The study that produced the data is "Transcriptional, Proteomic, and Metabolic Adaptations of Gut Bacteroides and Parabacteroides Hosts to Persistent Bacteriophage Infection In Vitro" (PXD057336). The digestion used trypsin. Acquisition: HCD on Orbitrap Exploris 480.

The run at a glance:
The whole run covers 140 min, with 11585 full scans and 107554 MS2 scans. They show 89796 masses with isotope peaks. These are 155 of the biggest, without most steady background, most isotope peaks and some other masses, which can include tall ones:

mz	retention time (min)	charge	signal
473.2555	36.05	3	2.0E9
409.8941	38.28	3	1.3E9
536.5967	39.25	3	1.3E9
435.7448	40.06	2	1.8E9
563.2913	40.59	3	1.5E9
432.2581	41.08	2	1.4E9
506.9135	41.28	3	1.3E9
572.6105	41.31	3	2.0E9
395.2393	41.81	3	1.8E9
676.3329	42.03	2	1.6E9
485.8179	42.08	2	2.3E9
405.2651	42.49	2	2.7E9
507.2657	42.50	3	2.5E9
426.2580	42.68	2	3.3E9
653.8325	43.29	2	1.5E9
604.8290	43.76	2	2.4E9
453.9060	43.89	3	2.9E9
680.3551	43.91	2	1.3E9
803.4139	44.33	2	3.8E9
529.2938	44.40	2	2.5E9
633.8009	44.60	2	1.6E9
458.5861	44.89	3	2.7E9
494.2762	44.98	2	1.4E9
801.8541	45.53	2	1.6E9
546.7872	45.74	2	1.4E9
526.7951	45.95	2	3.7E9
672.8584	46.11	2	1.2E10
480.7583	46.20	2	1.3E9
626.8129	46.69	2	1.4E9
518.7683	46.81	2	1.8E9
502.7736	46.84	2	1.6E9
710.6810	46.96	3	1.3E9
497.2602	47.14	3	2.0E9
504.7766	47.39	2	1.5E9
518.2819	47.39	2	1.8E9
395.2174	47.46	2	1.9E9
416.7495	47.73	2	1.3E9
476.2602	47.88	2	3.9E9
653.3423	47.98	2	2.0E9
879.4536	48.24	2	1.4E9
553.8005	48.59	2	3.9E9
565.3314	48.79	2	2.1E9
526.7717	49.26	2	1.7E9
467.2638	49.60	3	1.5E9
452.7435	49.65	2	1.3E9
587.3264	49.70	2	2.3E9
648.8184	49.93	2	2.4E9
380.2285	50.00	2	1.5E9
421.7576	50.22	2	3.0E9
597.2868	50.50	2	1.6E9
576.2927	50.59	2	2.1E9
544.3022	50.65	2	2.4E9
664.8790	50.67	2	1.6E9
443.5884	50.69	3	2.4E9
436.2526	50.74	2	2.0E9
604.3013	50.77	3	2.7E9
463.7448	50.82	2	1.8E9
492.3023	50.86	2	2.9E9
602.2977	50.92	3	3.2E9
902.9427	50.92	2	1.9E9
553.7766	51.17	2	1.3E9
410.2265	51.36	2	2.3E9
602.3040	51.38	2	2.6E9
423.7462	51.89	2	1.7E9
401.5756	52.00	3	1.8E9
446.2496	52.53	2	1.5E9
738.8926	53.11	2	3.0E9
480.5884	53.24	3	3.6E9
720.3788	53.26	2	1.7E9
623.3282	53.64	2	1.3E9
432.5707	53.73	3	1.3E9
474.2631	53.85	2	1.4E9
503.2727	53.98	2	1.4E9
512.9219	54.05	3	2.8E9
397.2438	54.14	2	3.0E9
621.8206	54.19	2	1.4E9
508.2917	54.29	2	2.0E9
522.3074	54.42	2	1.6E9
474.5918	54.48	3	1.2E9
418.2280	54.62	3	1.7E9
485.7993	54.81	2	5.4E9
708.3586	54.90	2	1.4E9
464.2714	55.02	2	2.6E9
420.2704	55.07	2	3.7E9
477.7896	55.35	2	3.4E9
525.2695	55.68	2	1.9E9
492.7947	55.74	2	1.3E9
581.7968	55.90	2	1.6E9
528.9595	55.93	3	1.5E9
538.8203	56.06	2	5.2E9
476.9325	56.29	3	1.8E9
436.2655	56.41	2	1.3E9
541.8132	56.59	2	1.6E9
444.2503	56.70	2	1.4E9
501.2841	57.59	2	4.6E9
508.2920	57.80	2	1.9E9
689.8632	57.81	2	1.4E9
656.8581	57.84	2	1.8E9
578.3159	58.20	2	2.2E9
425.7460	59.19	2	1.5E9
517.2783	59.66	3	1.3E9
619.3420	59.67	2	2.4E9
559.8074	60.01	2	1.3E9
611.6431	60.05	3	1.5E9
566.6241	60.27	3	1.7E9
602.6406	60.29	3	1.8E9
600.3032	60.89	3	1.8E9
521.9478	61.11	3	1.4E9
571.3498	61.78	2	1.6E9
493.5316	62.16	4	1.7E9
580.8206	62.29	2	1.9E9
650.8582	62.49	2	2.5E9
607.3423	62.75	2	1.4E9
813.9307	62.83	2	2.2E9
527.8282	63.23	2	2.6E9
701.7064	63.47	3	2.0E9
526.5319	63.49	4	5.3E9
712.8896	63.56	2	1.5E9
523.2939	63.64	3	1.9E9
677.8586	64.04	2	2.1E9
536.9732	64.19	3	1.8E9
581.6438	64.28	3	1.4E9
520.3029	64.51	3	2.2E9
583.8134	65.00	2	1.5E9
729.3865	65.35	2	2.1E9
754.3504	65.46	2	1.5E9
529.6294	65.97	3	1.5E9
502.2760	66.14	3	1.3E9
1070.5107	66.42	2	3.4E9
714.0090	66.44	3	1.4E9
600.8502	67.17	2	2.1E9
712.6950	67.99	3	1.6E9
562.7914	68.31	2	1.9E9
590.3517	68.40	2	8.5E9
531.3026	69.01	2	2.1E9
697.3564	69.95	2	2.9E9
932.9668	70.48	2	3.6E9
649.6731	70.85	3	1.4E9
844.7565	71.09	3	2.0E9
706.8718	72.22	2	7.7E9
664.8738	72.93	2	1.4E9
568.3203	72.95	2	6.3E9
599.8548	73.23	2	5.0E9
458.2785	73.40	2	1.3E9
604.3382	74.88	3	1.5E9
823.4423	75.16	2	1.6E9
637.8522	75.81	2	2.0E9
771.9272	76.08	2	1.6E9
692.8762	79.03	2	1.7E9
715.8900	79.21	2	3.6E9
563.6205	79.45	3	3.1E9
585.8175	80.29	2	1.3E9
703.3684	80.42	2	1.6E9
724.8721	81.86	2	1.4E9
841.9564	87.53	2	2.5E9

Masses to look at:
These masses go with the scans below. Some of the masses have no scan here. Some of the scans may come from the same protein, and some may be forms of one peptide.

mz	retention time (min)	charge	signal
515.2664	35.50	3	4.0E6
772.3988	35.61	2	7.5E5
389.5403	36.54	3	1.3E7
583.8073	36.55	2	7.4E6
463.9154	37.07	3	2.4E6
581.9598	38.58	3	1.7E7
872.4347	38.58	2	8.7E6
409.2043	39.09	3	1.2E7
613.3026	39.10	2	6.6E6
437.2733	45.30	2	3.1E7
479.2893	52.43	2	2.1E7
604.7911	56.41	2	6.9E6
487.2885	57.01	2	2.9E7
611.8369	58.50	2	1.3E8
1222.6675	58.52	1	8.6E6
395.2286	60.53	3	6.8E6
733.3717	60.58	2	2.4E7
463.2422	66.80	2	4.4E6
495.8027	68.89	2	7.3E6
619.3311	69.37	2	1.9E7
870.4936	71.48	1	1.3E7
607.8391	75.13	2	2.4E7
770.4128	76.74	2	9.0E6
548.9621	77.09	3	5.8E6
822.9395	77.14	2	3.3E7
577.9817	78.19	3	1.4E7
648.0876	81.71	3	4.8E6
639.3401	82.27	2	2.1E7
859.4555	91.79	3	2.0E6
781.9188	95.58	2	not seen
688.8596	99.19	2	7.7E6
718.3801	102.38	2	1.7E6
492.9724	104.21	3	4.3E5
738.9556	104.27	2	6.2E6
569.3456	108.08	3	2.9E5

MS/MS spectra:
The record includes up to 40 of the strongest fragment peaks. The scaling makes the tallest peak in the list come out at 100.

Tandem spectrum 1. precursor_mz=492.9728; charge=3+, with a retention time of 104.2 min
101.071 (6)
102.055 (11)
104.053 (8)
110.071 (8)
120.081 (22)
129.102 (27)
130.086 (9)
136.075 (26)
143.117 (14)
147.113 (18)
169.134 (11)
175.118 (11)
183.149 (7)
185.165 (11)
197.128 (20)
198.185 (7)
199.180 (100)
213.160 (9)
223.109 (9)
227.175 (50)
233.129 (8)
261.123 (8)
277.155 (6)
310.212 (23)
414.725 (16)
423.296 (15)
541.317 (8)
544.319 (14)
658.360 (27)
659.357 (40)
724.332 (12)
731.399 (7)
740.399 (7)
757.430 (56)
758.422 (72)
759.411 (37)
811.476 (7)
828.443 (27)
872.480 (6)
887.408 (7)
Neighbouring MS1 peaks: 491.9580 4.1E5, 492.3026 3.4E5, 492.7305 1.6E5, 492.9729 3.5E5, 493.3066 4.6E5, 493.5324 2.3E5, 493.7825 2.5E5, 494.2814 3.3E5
Fragment ions:
147.113	y1
731.399	y6
828.443	y7
414.725	y7++
227.175	b2
423.296	b4
129.102	y1-H2O
130.086	y1-NH3
199.180	a2
310.212	int(IPV)
102.055	E immonium
Rank 1: LIPVLIPDNEILK
Reliability: 90%

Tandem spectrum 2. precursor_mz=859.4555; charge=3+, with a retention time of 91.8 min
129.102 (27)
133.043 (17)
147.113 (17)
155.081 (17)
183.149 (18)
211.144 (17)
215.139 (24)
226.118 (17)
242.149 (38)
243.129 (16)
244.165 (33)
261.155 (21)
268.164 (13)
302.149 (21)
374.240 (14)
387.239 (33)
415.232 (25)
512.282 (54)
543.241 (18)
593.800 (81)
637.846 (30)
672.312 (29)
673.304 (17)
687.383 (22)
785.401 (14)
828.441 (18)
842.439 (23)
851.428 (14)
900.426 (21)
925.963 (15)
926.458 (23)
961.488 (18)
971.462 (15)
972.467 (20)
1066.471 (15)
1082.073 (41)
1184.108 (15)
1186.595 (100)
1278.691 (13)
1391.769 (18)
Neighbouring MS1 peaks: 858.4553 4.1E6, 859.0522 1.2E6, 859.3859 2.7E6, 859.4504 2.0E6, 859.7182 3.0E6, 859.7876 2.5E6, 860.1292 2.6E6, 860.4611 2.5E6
Fragment ions: no ion series assigned
Rank 1: no peptide assigned
Some peaks fit a peptide that may have been co-isolated: IQVDVLDC(+57.02)LGC(+57.02)GNC(+57.02)ADIC(+57.02)PGNPK (3+), giving y1 147.113, b2 242.149, y2 244.165, y4 415.232, y5 512.282, y6 672.312, y7 785.401, y8 900.426, y9 971.462

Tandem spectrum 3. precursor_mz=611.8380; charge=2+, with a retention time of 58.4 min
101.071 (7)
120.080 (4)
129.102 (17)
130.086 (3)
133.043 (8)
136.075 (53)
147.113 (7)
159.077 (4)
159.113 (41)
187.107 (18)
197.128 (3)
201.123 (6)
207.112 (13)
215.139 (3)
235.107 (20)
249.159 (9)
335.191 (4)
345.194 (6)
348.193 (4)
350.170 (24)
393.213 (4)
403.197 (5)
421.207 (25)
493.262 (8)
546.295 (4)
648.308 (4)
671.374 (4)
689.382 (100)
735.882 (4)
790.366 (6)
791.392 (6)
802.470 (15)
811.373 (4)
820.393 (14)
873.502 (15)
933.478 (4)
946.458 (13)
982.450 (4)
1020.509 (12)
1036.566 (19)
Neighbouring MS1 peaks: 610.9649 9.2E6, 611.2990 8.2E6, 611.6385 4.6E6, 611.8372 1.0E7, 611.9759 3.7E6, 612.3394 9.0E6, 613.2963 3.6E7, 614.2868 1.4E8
Fragment ions:
147.113	y1
335.191	y3
493.262	y5
689.382	y7
345.194	y7++
802.470	y8
873.502	y9
1036.566	y10
187.107	b2
350.170	b3
421.207	b4
129.102	y1-H2O
130.086	y1-NH3
671.374	y7-H2O
403.197	b4-H2O
159.113	a2
393.213	a4
159.077	int(SA)
197.128	int(PV)
207.112	int(YA-CO)
235.107	int(YA)
348.193	int(YAI)
136.075	Y immonium
Rank 1: SVYAIPVSASTK
Reliability: 99%

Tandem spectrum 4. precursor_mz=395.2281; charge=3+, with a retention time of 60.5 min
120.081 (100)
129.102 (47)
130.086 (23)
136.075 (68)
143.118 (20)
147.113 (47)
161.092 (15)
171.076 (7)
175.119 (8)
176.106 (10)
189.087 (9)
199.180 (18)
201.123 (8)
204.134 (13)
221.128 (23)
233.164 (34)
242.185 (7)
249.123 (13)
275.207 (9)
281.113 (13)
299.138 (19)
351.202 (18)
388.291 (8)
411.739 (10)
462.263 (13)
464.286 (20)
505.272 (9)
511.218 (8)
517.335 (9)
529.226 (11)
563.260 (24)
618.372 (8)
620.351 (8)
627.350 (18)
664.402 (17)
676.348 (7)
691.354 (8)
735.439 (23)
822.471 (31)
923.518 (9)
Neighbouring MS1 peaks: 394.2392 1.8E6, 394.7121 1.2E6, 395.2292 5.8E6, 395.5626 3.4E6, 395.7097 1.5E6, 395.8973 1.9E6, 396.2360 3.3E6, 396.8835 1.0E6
Fragment ions:
147.113	y1
275.207	y2
388.291	y3
517.335	y4
664.402	y5
735.439	y6
822.471	y7
411.739	y7++
923.518	y8
462.263	y8++
129.102	y1-H2O
130.086	y1-NH3
233.164	a2
161.092	int(TS-CO)
171.076	int(TS-H2O)
189.087	int(TS)
221.128	int(FT-CO)
242.185	int(LK)
249.123	int(FT)
120.081	F immonium
Rank 1: LFTSAFELKK
Reliability: 99%

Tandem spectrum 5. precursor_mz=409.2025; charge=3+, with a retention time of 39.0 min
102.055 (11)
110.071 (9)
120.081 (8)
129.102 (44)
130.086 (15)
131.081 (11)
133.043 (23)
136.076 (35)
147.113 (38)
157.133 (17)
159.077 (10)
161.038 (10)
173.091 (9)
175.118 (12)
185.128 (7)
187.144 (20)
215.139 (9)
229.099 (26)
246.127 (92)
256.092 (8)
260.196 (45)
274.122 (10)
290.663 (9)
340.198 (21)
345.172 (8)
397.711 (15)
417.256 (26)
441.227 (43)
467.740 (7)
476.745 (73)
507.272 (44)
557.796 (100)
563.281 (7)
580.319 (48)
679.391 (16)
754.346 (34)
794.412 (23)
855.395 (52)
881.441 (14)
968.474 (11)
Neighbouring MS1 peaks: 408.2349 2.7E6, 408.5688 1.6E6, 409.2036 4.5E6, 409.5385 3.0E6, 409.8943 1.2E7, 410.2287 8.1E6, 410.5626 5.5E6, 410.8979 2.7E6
Fragment ions:
175.118	y1
417.256	y3
580.319	y4
290.663	y4++
679.391	y5
340.198	y5++
794.412	y6
397.711	y6++
881.441	y7
441.227	y7++
476.745	y8++
274.122	b2
467.740	y8-H2O++
133.043	a1
246.127	a2
131.081	int(AS-CO)
157.133	int(IA-CO)
159.077	int(AS)
185.128	int(IA)
136.076	Y immonium
Rank 1: C(+57.02)IASDVYNKR
Reliability: 99%

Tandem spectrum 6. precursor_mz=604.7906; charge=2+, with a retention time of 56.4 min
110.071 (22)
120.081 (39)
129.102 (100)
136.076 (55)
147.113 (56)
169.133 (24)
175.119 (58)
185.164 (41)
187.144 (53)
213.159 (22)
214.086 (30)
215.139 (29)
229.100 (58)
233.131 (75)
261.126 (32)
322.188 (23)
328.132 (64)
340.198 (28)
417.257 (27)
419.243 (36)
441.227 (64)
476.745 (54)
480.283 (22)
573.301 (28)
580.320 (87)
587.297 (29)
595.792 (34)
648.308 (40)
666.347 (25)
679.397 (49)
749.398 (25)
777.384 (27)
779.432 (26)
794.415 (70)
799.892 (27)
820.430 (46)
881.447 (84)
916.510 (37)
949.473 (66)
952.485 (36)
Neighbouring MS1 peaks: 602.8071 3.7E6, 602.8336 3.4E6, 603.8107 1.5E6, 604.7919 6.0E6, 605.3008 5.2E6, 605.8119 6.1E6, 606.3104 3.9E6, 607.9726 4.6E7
Compared with scan 5, the neutral mass is about 17.02 Da lighter. The peaks in common include scan 5's y1, y3, y4, y5++, y6, y7, y7++ and y8++.
Fragment ions:
175.119	y1
417.257	y3
580.320	y4
340.198	y5++
794.415	y6
881.447	y7
441.227	y7++
952.485	y8
476.745	y8++
328.132	b3
777.384	y6-NH3
229.100	a2
136.076	Y immonium
Rank 1: C(+39.99)IASDVYNKR
Reliability: 75%

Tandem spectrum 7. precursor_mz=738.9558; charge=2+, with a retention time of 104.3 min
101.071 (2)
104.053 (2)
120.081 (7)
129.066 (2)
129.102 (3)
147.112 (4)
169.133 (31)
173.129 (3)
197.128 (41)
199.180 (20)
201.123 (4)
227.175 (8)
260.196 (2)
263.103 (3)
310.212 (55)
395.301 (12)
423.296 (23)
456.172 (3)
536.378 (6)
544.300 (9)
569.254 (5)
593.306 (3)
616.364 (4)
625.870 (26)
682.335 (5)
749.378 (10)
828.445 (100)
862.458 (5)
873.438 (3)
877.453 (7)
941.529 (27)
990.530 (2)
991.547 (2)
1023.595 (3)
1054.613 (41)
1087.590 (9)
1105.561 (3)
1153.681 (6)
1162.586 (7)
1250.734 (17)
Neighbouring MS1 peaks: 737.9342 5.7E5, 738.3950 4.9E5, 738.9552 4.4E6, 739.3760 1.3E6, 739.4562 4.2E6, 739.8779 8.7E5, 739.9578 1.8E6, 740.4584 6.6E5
The same neutral mass as scan 1, in a different charge state and at about the same time. Shared peaks include that scan's b2, b4, y1 and y7.
Fragment ions:
147.112	y1
260.196	y2
616.364	y5
828.445	y7
941.529	y8
1054.613	y9
1153.681	y10
1250.734	y11
625.870	y11++
227.175	b2
423.296	b4
536.378	b5
129.102	y1-H2O
199.180	a2
395.301	a4
169.133	int(PV-CO)
197.128	int(PV)
310.212	int(IPV)
456.172	int(PDNE)
569.254	int(PDNEI)
682.335	int(PDNEIL)
Rank 1: LIPVLIPDNEILK
Reliability: 99%
Probable second peptide in the scan: VTIGGWIGESTTVR (2+), giving b2 201.123, y7 749.378, y8 862.458, y10 1105.561, y11 1162.586

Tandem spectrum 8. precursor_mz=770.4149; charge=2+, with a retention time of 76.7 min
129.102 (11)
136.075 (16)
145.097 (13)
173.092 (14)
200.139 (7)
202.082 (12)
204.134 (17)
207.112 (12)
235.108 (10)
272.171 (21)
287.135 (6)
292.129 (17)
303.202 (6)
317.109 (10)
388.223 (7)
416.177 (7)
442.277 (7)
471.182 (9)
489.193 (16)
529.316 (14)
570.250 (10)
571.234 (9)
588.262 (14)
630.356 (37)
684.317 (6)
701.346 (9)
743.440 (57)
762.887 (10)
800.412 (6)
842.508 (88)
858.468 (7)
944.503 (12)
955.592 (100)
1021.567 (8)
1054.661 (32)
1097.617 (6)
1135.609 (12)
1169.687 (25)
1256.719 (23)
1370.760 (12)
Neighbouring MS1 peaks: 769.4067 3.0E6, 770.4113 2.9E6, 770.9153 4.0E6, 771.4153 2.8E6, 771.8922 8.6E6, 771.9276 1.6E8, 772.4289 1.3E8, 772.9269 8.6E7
Fragment ions:
204.134	y2
303.202	y3
1021.567	y9
1135.609	y10
235.108	b2
292.129	b3
129.102	y1-H2O
207.112	a2
136.075	Y immonium
Rank 1: YAGLNSYNLQLVGK
Reliability: 90%

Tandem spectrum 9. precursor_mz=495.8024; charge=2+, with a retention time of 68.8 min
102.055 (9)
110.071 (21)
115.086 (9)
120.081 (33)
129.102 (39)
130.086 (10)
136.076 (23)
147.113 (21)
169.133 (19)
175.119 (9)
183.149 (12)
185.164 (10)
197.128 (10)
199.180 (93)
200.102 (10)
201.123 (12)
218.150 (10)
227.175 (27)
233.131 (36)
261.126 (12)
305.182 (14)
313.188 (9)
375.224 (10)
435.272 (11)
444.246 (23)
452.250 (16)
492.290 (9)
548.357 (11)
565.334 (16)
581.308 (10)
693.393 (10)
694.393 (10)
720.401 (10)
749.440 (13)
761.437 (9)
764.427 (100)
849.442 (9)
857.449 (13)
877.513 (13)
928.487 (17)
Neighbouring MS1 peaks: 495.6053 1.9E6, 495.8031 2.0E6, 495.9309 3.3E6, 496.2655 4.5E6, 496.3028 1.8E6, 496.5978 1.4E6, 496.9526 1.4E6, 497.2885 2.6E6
Fragment ions:
147.113	y1
305.182	y3
452.250	y4
565.334	y5
693.393	y6
764.427	y7
877.513	y8
227.175	b2
129.102	y1-H2O
130.086	y1-NH3
199.180	a2
200.102	int(AQ)
313.188	int(IAQ)
120.081	F immonium
Rank 1: LIAQIFTGK
Reliability: 99%
Probable second peptide in the scan: M(+15.99)ISPLAYIHPEAK (3+), giving y2 218.150, b2 261.126, y4 444.246, y5 581.308, y7 857.449, y8 928.487

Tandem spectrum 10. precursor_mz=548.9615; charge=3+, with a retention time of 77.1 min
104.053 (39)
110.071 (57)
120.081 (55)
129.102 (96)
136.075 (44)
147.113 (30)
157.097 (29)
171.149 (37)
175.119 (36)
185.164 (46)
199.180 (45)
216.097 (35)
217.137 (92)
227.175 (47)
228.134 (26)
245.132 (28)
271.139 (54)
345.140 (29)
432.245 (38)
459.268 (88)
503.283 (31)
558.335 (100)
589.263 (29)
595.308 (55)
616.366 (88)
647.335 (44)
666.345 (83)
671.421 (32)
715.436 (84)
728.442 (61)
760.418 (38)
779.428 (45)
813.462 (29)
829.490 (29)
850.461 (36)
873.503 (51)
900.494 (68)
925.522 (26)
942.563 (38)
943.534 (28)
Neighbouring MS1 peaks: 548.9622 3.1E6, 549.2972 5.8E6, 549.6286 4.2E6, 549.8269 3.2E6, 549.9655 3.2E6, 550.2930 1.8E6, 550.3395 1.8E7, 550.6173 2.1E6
Fragment ions:
175.119	y1
459.268	y4
558.335	y5
671.421	y6
728.442	y7
829.490	y8
943.534	y9
245.132	b2
589.263	b5
925.522	y9-H2O
217.137	a2
345.140	int(TNE)
104.053	M immonium
Rank 1: MITNELNTGLVNAVR
Reliability: 99%
Probable second peptide in the scan: GVNLVLAVDAK (2+), giving y1 147.113, b2 157.097, b3 271.139, y4 432.245, y5 503.283, y6 616.366, y7 715.436, y9 942.563

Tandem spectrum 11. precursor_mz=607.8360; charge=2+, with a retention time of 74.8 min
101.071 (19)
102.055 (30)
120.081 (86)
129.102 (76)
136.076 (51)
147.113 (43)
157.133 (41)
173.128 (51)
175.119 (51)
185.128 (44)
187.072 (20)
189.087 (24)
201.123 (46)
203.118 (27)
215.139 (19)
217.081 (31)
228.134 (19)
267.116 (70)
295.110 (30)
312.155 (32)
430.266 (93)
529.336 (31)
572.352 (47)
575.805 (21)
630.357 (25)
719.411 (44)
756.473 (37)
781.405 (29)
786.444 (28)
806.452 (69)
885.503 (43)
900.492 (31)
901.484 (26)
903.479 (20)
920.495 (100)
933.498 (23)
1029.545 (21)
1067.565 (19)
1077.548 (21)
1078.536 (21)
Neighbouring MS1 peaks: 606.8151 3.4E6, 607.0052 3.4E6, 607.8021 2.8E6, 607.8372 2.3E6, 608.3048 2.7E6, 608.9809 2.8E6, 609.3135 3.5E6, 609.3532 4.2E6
Fragment ions:
147.113	y1
430.266	y4
529.336	y5
885.503	y8
217.081	b2
129.102	y1-H2O
312.155	b3-H2O
189.087	a2
102.055	E immonium
Rank 1: DTLENIVPSVK
Reliability: 99%
Probable second peptide in the scan: M(+15.99)FNSFGNILR (2+), giving y1 175.119, b2 295.110, y5 572.352, y7 806.452, y8 920.495, y9 1067.565

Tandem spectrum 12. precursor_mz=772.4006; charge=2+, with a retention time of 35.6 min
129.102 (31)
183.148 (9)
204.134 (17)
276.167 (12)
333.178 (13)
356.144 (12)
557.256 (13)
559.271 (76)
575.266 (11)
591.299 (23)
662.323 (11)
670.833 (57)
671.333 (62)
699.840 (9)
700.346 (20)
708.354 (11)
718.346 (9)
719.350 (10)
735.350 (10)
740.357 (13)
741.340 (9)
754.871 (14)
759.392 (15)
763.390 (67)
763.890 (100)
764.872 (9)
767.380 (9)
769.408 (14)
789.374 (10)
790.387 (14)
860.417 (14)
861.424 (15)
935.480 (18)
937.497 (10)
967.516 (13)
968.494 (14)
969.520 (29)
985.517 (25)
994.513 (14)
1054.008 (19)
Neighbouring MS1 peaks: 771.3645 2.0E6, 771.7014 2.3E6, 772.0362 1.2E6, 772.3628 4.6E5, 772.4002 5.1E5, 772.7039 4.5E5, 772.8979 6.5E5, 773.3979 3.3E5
Fragment ions:
204.134	y2
759.392	y7
969.520	y9
708.354	y12++
575.266	b4
670.833	b11++
129.102	y1-H2O
699.840	y12-NH3++
557.256	b4-H2O
671.333	b5-NH3
767.380	b6-H2O
662.323	b11-NH3++
763.390	precursor-H2O++
763.890	precursor-NH3++
Rank 1: KEMWLPVLNDNGK
Reliability: 75%

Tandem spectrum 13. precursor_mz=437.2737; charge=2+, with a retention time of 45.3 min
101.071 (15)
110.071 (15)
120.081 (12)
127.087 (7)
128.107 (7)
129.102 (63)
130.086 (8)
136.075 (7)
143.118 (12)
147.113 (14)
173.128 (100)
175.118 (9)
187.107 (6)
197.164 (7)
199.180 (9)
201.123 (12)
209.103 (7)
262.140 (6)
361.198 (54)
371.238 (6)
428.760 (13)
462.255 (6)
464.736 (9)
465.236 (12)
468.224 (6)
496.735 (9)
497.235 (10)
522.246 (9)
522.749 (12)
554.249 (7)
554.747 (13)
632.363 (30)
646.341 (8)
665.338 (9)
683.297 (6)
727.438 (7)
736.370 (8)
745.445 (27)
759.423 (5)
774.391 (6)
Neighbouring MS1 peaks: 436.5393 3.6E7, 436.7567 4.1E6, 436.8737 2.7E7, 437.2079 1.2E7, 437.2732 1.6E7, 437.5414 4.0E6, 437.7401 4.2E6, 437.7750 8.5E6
Fragment ions:
147.113	y1
262.140	y2
462.255	y4
632.363	y6
745.445	y7
727.438	b7
129.102	y1-H2O
130.086	y1-NH3
428.760	precursor-NH3++
Rank 1: KLGISLDK
Reliability: 99%

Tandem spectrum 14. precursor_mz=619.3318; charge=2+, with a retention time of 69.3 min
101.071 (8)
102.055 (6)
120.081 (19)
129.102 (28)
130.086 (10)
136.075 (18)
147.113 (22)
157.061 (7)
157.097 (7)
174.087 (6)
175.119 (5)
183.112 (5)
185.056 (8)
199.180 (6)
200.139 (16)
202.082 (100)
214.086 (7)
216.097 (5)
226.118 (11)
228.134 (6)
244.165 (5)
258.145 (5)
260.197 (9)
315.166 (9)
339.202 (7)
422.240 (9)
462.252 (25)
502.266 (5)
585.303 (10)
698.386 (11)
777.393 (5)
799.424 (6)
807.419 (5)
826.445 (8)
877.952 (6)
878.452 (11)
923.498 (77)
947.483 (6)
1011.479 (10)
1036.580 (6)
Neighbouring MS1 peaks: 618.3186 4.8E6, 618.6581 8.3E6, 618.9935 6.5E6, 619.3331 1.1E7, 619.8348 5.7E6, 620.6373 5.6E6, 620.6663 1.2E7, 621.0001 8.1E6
Fragment ions:
147.113	y1
422.240	y3
585.303	y4
698.386	y5
826.445	y6
923.498	y7
462.252	y7++
1036.580	y8
202.082	b2
315.166	b3
129.102	y1-H2O
130.086	y1-NH3
258.145	y2-NH3
185.056	b2-NH3
174.087	a2
200.139	int(NL-CO)
226.118	int(PQ)
228.134	int(NL)
339.202	int(LPQ)
502.266	int(PQLY)
777.393	int(PQLYFQ)
101.071	Q immonium
120.081	F immonium
136.075	Y immonium
Rank 1: SNLPQLYFQK
Reliability: 99%

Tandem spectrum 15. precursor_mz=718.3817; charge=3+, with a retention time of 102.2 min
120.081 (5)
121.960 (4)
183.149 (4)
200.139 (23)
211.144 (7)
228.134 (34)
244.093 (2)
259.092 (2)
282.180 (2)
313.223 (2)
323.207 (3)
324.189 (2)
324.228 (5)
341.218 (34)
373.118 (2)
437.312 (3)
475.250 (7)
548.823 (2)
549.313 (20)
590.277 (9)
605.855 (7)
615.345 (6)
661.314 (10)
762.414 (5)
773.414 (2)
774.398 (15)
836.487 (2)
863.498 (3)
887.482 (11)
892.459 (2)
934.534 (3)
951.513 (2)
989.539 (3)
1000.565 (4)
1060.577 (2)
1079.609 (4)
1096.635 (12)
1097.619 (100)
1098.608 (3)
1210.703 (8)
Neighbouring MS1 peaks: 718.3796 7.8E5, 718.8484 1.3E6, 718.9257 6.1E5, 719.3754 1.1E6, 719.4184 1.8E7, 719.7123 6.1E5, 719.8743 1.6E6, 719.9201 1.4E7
Fragment ions: no ion series assigned
Rank 1: no peptide assigned

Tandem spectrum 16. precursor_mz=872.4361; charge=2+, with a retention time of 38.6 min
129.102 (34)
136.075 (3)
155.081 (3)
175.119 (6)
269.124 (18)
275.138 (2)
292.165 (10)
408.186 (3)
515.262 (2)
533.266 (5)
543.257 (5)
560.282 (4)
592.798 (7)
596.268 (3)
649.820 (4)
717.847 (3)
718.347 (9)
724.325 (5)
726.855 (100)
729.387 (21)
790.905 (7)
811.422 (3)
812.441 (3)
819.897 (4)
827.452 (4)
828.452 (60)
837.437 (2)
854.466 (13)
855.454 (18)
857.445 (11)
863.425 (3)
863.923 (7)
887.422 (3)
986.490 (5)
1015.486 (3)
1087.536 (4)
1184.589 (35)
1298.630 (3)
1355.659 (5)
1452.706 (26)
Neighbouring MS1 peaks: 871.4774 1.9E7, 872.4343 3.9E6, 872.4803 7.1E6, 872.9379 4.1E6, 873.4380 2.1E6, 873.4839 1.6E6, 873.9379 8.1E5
Fragment ions:
175.119	y1
533.266	y4
729.387	y6
857.445	y7
986.490	y8
1087.536	y9
1184.589	y10
592.798	y10++
1298.630	y11
649.820	y11++
1355.659	y12
1452.706	y13
726.855	y13++
790.905	y14++
292.165	b2
560.282	b5
887.422	b8
1015.486	b9
515.262	y4-H2O
717.847	y13-H2O++
718.347	y13-NH3++
275.138	b2-NH3
543.257	b5-NH3
863.425	precursor-H2O++
863.923	precursor-NH3++
155.081	int(PG)
269.124	int(PGN)
596.268	int(PGNPTE)
136.075	Y immonium
Rank 1: YKPGNPTEQPVTQER
Reliability: 99%

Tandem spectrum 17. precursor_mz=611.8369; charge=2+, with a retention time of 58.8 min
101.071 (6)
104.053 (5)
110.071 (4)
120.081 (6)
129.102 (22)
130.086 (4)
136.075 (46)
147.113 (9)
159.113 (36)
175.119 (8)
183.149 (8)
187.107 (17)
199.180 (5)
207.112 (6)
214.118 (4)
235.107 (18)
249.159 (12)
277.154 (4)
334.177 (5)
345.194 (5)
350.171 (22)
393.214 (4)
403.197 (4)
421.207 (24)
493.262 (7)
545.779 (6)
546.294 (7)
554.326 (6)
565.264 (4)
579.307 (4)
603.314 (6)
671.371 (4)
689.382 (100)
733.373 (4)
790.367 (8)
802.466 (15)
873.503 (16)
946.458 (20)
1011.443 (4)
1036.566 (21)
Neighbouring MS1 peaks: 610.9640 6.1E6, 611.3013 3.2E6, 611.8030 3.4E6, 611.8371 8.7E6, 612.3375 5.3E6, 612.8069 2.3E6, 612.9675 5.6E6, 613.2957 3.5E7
The same precursor as scan 3 and at about the same time. Shared peaks include scan 3's b4, y1, y5, y7, y7++, y8, y9 and y10.
Fragment ions:
147.113	y1
493.262	y5
689.382	y7
345.194	y7++
802.466	y8
873.503	y9
1036.566	y10
187.107	b2
350.171	b3
421.207	b4
129.102	y1-H2O
130.086	y1-NH3
671.371	y7-H2O
403.197	b4-H2O
159.113	a2
393.214	a4
207.112	int(YA-CO)
235.107	int(YA)
334.177	int(VYA)
136.075	Y immonium
Rank 1: SVYAIPVSASTK
Reliability: 99%

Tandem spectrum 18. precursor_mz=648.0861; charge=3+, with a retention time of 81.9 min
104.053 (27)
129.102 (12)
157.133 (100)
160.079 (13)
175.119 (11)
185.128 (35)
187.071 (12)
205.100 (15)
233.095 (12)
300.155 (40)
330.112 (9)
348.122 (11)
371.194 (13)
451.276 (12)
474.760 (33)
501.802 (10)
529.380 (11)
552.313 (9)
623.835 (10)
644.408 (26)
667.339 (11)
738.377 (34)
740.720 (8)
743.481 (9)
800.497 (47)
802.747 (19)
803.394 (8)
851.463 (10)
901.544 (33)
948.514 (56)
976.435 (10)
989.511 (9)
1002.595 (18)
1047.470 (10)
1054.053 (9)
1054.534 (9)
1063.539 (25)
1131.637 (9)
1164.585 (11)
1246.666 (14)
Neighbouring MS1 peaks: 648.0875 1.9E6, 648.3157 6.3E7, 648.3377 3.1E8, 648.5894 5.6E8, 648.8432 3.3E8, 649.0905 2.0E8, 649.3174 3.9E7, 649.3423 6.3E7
Fragment ions: no ion series assigned
Rank 1: unidentified
Some peaks fit a peptide that may have been co-isolated: ALDALEGFKGDNIDETTGVDIIKR (4+), giving y1 175.119, b2 185.128, b3 300.155, b4 371.194, y4 529.380, y5 644.408, y6 743.481, y7 800.497, y8 901.544, y9 1002.595, y10 1131.637, y11 1246.666

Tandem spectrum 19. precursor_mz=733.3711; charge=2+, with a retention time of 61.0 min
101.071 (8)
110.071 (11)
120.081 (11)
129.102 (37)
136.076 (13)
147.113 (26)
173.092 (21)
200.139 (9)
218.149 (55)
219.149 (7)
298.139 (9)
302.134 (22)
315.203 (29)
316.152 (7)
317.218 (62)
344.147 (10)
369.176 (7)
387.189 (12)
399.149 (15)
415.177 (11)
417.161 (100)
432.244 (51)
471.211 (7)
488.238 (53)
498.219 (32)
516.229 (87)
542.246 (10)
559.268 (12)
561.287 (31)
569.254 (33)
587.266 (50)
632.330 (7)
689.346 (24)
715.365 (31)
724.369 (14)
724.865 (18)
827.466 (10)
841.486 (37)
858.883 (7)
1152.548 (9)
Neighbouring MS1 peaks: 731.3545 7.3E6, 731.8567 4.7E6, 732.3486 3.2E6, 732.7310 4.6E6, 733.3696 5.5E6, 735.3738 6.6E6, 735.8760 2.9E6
Fragment ions: no ion series assigned
Rank 1: no confident match

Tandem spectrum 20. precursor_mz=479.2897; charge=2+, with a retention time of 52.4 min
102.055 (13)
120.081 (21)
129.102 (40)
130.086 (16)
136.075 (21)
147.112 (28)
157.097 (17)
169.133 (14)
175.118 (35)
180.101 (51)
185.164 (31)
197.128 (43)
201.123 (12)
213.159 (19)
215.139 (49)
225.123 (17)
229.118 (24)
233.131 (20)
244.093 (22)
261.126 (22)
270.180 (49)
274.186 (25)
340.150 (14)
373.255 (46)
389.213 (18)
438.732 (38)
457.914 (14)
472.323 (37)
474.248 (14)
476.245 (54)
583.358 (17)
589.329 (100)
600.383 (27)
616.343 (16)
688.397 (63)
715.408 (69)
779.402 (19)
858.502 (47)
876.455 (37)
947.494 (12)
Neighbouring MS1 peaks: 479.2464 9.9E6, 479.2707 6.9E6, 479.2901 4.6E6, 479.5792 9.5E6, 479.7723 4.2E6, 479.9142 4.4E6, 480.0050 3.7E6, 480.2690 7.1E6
Fragment ions:
147.112	y1
389.213	y5
476.245	y6
589.329	y7
688.397	y8
858.502	y10
157.097	b2
270.180	b3
130.086	y1-NH3
201.123	y2-NH3
129.102	a2
Rank 1: VGLVLSGGGAK
Reliability: 75%
Runners-up: VGIVLSGGGAK 25%
Probable second peptide in the scan: ELDQVVVR (2+), giving y1 175.118, y2 274.186, y3 373.255, y4 472.323, y5 600.383, y6 715.408

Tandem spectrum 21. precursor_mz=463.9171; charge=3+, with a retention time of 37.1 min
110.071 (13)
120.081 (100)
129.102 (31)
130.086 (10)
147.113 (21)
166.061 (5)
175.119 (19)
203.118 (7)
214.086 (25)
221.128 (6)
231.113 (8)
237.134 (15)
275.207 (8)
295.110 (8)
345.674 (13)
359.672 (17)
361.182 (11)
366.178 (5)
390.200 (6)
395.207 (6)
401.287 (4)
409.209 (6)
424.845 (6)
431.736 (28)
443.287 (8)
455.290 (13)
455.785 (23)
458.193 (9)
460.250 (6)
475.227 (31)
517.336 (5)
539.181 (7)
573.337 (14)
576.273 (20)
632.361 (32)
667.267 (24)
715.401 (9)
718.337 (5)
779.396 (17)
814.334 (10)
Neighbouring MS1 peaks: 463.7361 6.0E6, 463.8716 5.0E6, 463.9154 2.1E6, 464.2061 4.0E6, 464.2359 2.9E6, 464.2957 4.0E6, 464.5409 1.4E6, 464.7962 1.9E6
Fragment ions:
175.119	y1
460.250	y4
573.337	y5
718.337	b6
359.672	b6++
409.209	b7++
110.071	H immonium
Rank 1: ASRHEHVLDVAR
Reliability: 90%
Probable second peptide in the scan: FM(+15.99)DEIKK (2+), giving y1 147.113, y2 275.207, b2 295.110, y4 517.336, b4 539.181, y5 632.361, y6 779.396

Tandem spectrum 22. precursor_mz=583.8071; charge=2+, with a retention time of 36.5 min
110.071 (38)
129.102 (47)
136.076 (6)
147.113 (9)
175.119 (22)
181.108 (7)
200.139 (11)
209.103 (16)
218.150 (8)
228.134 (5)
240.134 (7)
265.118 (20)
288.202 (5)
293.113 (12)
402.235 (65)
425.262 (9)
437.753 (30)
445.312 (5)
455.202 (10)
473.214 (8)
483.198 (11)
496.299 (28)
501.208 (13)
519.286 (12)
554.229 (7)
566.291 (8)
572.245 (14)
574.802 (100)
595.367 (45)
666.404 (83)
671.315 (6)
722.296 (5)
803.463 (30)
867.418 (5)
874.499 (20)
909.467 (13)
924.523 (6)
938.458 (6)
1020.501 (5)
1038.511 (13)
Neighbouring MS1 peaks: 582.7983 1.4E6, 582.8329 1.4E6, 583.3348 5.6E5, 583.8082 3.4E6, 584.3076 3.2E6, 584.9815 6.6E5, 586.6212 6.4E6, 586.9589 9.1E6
Fragment ions:
175.119	y1
288.202	y2
425.262	y3
496.299	y4
595.367	y5
666.404	y6
803.463	y7
402.235	y7++
874.499	y8
437.753	y8++
519.286	y9++
293.113	b2
501.208	b4
572.245	b5
671.315	b6
483.198	b4-H2O
554.229	b5-H2O
265.118	a2
473.214	a4
574.802	precursor-H2O++
181.108	int(AH-CO)
209.103	int(AH)
110.071	H immonium
136.076	Y immonium
Rank 1: EYAHAVAHIR
Reliability: 99%

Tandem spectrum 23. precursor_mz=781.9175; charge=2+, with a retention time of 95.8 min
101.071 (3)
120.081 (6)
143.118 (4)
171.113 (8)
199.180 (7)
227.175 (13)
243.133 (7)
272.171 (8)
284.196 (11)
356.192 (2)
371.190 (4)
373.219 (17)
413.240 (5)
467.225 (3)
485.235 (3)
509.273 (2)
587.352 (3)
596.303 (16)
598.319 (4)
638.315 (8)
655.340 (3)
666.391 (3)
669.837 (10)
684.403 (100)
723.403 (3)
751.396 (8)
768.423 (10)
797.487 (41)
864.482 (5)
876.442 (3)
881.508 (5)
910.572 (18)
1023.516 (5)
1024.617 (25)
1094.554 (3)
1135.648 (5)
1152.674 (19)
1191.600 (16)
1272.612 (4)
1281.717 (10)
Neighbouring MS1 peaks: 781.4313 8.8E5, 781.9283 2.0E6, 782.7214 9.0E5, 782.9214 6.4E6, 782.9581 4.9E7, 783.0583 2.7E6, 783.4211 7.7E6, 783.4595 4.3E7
Fragment ions: no ion series assigned
Rank 1: no confident match

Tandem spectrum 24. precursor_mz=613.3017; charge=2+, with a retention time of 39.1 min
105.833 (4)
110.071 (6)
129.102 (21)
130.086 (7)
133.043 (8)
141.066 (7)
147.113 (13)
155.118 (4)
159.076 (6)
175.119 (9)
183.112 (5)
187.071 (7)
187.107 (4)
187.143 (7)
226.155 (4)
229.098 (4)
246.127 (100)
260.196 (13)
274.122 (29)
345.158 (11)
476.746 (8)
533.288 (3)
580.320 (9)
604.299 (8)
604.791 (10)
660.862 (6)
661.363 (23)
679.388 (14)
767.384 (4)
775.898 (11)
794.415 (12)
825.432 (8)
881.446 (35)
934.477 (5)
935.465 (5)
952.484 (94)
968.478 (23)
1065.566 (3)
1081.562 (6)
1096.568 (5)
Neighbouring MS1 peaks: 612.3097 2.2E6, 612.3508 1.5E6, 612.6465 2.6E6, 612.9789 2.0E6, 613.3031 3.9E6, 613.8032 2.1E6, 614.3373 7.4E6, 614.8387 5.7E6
The same neutral mass as scan 5, at another charge and at about the same time. Shared peaks include that scan's b2, y1, y4, y5, y6, y7 and y8++.
Fragment ions:
175.119	y1
580.320	y4
679.388	y5
794.415	y6
881.446	y7
952.484	y8
476.746	y8++
1065.566	y9
533.288	y9++
274.122	b2
345.158	b3
934.477	y8-H2O
935.465	y8-NH3
133.043	a1
246.127	a2
604.299	precursor-H2O++
604.791	precursor-NH3++
141.066	int(AS-H2O)
159.076	int(AS)
Rank 1: C(+57.02)IASDVYNKR
Reliability: 99%

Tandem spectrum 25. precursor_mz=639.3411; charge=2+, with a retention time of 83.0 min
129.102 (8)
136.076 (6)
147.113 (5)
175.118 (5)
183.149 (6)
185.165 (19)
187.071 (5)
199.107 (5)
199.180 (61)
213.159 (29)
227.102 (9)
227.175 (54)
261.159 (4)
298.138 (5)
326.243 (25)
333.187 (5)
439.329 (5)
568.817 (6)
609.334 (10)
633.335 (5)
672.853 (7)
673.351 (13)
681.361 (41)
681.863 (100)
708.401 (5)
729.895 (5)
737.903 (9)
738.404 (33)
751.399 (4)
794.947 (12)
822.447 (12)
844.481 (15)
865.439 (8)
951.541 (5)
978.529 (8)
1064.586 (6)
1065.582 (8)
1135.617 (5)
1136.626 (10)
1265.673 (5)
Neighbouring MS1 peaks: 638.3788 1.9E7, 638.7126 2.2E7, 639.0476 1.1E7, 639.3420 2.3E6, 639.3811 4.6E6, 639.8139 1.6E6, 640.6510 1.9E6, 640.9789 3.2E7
Fragment ions:
147.113	y1
751.399	y6
865.439	y7
978.529	y8
187.071	b2
129.102	y1-H2O
Rank 1: EGILNDLQFTK
Reliability: 90%
Probable second peptide in the scan: LLVILPEANKNVYLSAR (3+), giving y1 175.118, b2 227.175, b3 326.243, y3 333.187, b4 439.329, y5 609.334, y6 708.401, y7 822.447, y9 1064.586, y10 1135.617

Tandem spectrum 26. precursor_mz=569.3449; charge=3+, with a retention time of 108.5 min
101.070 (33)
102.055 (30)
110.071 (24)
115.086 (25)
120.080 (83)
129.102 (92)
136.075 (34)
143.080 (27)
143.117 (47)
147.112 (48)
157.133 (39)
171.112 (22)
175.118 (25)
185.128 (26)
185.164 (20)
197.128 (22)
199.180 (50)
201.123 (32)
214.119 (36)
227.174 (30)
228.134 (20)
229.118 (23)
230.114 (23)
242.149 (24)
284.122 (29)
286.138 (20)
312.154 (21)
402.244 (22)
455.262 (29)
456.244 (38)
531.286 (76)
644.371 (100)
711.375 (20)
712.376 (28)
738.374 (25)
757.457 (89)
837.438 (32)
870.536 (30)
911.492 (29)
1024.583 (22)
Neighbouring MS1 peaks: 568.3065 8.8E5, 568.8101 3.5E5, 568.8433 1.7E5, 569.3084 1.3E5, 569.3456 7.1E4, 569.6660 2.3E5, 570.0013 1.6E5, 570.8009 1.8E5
Fragment ions: no ion series assigned
Rank 1: unidentified
Some peaks fit a peptide that may have been co-isolated: AAALQPGEVLLLENLR (3+), giving b2 143.080, y1 175.118, b3 214.119, y3 402.244, b5 455.262, y4 531.286, y5 644.371, b8 738.374, y6 757.457, y7 870.536

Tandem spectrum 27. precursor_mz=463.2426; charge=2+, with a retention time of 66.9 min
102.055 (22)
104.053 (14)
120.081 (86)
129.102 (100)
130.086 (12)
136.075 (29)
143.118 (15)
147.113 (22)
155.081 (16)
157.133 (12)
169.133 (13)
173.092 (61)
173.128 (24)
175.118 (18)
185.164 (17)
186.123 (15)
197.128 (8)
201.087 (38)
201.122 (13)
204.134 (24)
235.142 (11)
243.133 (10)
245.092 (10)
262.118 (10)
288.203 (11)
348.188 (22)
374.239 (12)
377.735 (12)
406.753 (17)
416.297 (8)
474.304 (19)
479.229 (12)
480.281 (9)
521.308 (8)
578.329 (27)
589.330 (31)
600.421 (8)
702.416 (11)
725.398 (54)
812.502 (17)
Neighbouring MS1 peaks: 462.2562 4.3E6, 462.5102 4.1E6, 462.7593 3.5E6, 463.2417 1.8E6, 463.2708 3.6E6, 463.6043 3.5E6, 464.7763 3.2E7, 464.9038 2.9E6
Fragment ions:
147.113	y1
204.134	y2
374.239	y4
521.308	y5
578.329	y6
725.398	y7
201.087	b2
129.102	y1-H2O
130.086	y1-NH3
186.123	y2-H2O
173.092	a2
262.118	int(GFG)
102.055	E immonium
120.081	F immonium
Rank 1: AEFGFGIGK
Reliability: 99%

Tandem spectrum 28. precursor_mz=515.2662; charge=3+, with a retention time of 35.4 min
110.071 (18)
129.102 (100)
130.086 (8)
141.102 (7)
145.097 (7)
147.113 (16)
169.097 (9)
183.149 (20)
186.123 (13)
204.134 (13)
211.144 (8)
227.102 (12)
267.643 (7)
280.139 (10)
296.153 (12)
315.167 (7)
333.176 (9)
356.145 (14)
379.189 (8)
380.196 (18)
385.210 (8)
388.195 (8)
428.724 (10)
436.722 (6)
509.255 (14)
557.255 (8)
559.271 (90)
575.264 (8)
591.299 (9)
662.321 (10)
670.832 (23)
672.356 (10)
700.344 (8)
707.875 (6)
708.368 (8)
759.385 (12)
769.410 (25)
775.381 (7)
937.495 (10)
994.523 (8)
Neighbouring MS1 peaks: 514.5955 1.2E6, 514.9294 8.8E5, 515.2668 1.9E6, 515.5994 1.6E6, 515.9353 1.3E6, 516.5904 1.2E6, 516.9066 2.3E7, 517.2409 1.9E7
Fragment ions:
147.113	y1
204.134	y2
759.385	y7
380.196	y7++
428.724	y8++
575.264	b4
670.832	b11++
129.102	y1-H2O
130.086	y1-NH3
186.123	y2-H2O
557.255	b4-H2O
662.321	b11-NH3++
509.255	precursor-H2O+++
Rank 1: KEMWLPVLNDNGK
Reliability: 90%

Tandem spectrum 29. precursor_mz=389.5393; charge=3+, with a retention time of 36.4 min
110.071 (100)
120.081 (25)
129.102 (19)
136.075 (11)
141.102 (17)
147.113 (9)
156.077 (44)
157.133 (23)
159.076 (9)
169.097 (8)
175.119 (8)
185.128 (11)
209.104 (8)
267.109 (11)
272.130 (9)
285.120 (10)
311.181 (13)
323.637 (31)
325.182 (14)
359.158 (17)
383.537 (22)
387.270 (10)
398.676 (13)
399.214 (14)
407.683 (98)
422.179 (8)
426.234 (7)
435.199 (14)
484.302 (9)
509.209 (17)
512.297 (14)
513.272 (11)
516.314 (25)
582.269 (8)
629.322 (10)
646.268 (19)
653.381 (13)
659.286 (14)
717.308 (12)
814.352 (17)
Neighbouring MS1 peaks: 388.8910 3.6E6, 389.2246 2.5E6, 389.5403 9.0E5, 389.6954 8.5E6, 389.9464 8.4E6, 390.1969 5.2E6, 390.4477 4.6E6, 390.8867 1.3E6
Fragment ions:
175.119	y1
383.537	precursor-H2O+++
110.071	H immonium
136.075	Y immonium
Rank 1: EYAHAVAHIR
Reliability: 45%
Probable second peptide in the scan: LASATNAIPAHSHEH (4+), giving y1 156.077, b2 185.128, y2 285.120, y3 422.179, y4 509.209, b7 629.322, y5 646.268, y6 717.308

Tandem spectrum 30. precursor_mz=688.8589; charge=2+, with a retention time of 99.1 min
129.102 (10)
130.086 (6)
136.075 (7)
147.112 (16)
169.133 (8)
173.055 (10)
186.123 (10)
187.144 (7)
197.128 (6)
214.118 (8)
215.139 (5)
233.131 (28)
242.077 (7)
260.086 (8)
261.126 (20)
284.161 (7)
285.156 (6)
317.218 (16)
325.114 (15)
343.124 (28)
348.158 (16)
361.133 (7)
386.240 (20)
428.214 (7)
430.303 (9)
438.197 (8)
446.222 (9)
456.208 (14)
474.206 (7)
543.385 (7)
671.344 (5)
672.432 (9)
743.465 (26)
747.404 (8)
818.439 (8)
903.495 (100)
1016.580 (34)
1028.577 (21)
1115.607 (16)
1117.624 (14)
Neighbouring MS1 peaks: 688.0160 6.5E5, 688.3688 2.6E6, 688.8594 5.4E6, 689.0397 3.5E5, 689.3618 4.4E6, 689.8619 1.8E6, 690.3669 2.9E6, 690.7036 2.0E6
Fragment ions: no ion series assigned
Rank 1: no confident match
Some peaks fit a peptide that may have been co-isolated: M(+15.99)ISPLAFVDPAAK (2+), giving y1 147.112, b2 261.126, b3 348.158, y4 386.240, y7 747.404, y8 818.439, y10 1028.577, y11 1115.607

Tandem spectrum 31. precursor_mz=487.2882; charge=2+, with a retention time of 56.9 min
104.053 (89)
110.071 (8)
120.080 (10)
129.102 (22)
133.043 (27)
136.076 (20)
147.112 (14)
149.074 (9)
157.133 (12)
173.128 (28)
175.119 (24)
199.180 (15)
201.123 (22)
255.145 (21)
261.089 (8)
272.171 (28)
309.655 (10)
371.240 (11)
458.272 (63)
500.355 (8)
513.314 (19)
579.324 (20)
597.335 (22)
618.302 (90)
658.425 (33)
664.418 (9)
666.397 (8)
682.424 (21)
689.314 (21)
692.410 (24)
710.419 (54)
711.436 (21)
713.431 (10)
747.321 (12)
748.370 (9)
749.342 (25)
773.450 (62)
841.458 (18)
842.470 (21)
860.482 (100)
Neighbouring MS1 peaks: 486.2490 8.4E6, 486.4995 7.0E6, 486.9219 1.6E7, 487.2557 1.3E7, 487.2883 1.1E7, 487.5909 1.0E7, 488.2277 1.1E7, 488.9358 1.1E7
Fragment ions:
175.119	y1
500.355	y4
658.425	y6
773.450	y7
860.482	y8
201.123	b2
842.470	y8-H2O
173.128	a2
Rank 1: ISDGTLVLR
Reliability: 99%
Probable second peptide in the scan: EIRPTLMC(+57.02)SVPR (3+), giving y2 272.171, y3 371.240, y4 458.272, b5 597.335, y5 618.302, b6 710.419, y6 749.342, b7 841.458

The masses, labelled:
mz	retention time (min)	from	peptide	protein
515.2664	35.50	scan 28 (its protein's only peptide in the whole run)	KEMWLPVLNDNGK	Uncharacterized protein (A0A174TP25) (rests on one peptide)
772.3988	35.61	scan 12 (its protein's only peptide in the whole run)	KEMWLPVLNDNGK (uncertain)	Uncharacterized protein (A0A174TP25), if the peptide is right (rests on one peptide)
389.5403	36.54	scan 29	EYAHAVAHIR (only a guess)	Transcription regulator BetR N-terminal domain-containing protein (A0A3E4KS87), if the peptide is right
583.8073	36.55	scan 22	EYAHAVAHIR	Transcription regulator BetR N-terminal domain-containing protein (A0A3E4KS87)
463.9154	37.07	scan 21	ASRHEHVLDVAR	DUF2148 domain-containing protein (A0A6N2XLQ0)
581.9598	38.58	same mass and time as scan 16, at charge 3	YKPGNPTEQPVTQER	Patatin (A0A415MZU1)
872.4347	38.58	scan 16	YKPGNPTEQPVTQER	Patatin (A0A415MZU1)
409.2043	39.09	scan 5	C(+57.02)IASDVYNKR	Patatin (A0A415MZU1)
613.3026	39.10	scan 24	C(+57.02)IASDVYNKR	Patatin (A0A415MZU1)
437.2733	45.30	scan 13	KLGISLDK	Transcription regulator BetR N-terminal domain-containing protein (A0A3E4KS87)
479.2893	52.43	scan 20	VGLVLSGGGAK (I or L uncertain)	Patatin (A0A415MZU1)
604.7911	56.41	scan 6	C(+39.99)IASDVYNKR (uncertain)	Patatin (A0A415MZU1), if the peptide is right
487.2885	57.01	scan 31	ISDGTLVLR	AraC family transcriptional regulator (A0A412YBM1)
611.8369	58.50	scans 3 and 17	SVYAIPVSASTK	DUF2148 domain-containing protein (A0A6N2XLQ0)
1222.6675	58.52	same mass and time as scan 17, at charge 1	SVYAIPVSASTK	DUF2148 domain-containing protein (A0A6N2XLQ0)
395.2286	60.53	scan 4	LFTSAFELKK	Uncharacterized protein (A0A415G1G8)
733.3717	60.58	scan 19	unassigned	-
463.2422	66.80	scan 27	AEFGFGIGK	Patatin (A0A415MZU1)
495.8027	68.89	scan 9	LIAQIFTGK	Patatin (A0A415MZU1)
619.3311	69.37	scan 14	SNLPQLYFQK	Patatin (A0A415MZU1)
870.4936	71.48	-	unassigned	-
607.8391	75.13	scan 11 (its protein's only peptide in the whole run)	DTLENIVPSVK	mreD (rests on one peptide)
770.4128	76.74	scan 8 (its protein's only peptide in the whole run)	YAGLNSYNLQLVGK	Uncharacterized protein (A0A6N2UDZ4) (rests on one peptide)
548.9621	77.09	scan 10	MITNELNTGLVNAVR	Transcription regulator BetR N-terminal domain-containing protein (A0A3E4KS87)
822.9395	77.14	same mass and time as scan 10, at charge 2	MITNELNTGLVNAVR	Transcription regulator BetR N-terminal domain-containing protein (A0A3E4KS87)
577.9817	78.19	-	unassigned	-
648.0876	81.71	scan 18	unassigned	-
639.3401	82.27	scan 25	EGILNDLQFTK	AraC family transcriptional regulator (A0A412YBM1)
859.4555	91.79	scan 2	unassigned	-
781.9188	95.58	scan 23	unassigned	-
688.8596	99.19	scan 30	unassigned	-
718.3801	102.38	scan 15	unassigned	-
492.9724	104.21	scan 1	LIPVLIPDNEILK	Uncharacterized protein (A0A415G1G8)
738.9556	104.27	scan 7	LIPVLIPDNEILK	Uncharacterized protein (A0A415G1G8)
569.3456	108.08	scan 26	unassigned	-

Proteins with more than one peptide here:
- Scans 1, 4 and 7: 2 peptides of Uncharacterized protein (DW075_01170, A0A415G1G8, Bacteroides xylanisolvens). These scans cover residues 60-72 and 77-86 of its 95 residues.
- Scans 3, 17 and 21: 2 peptides of DUF2148 domain-containing protein (BILFYP9_00161, A0A6N2XLQ0, Bacteroides intestinalis). These scans cover residues 7-18 and 155-166 of its 180 residues.
- Scans 5, 9, 14, 16, 20, 24 and 27: 6 peptides of Patatin (DWZ95_19990, A0A415MZU1, Bacteroides intestinalis). These scans cover residues 23-33, 165-174, 326-335, 516-524, 575-583 and 586-600 of its 763 residues. Scan 6 may belong here too.
- Scans 10, 13 and 22: 3 peptides of Transcription regulator BetR N-terminal domain-containing protein (DWX27_01595, A0A3E4KS87, Bacteroides intestinalis). These scans cover residues 1-15, 60-67 and 168-177 of its 319 residues. Scan 29 may belong here too.
- Scans 25 and 31: 2 peptides of AraC family transcriptional regulator (DWW10_09310, A0A412YBM1, Bacteroides intestinalis). These scans cover residues 19-27 and 233-243 of its 305 residues.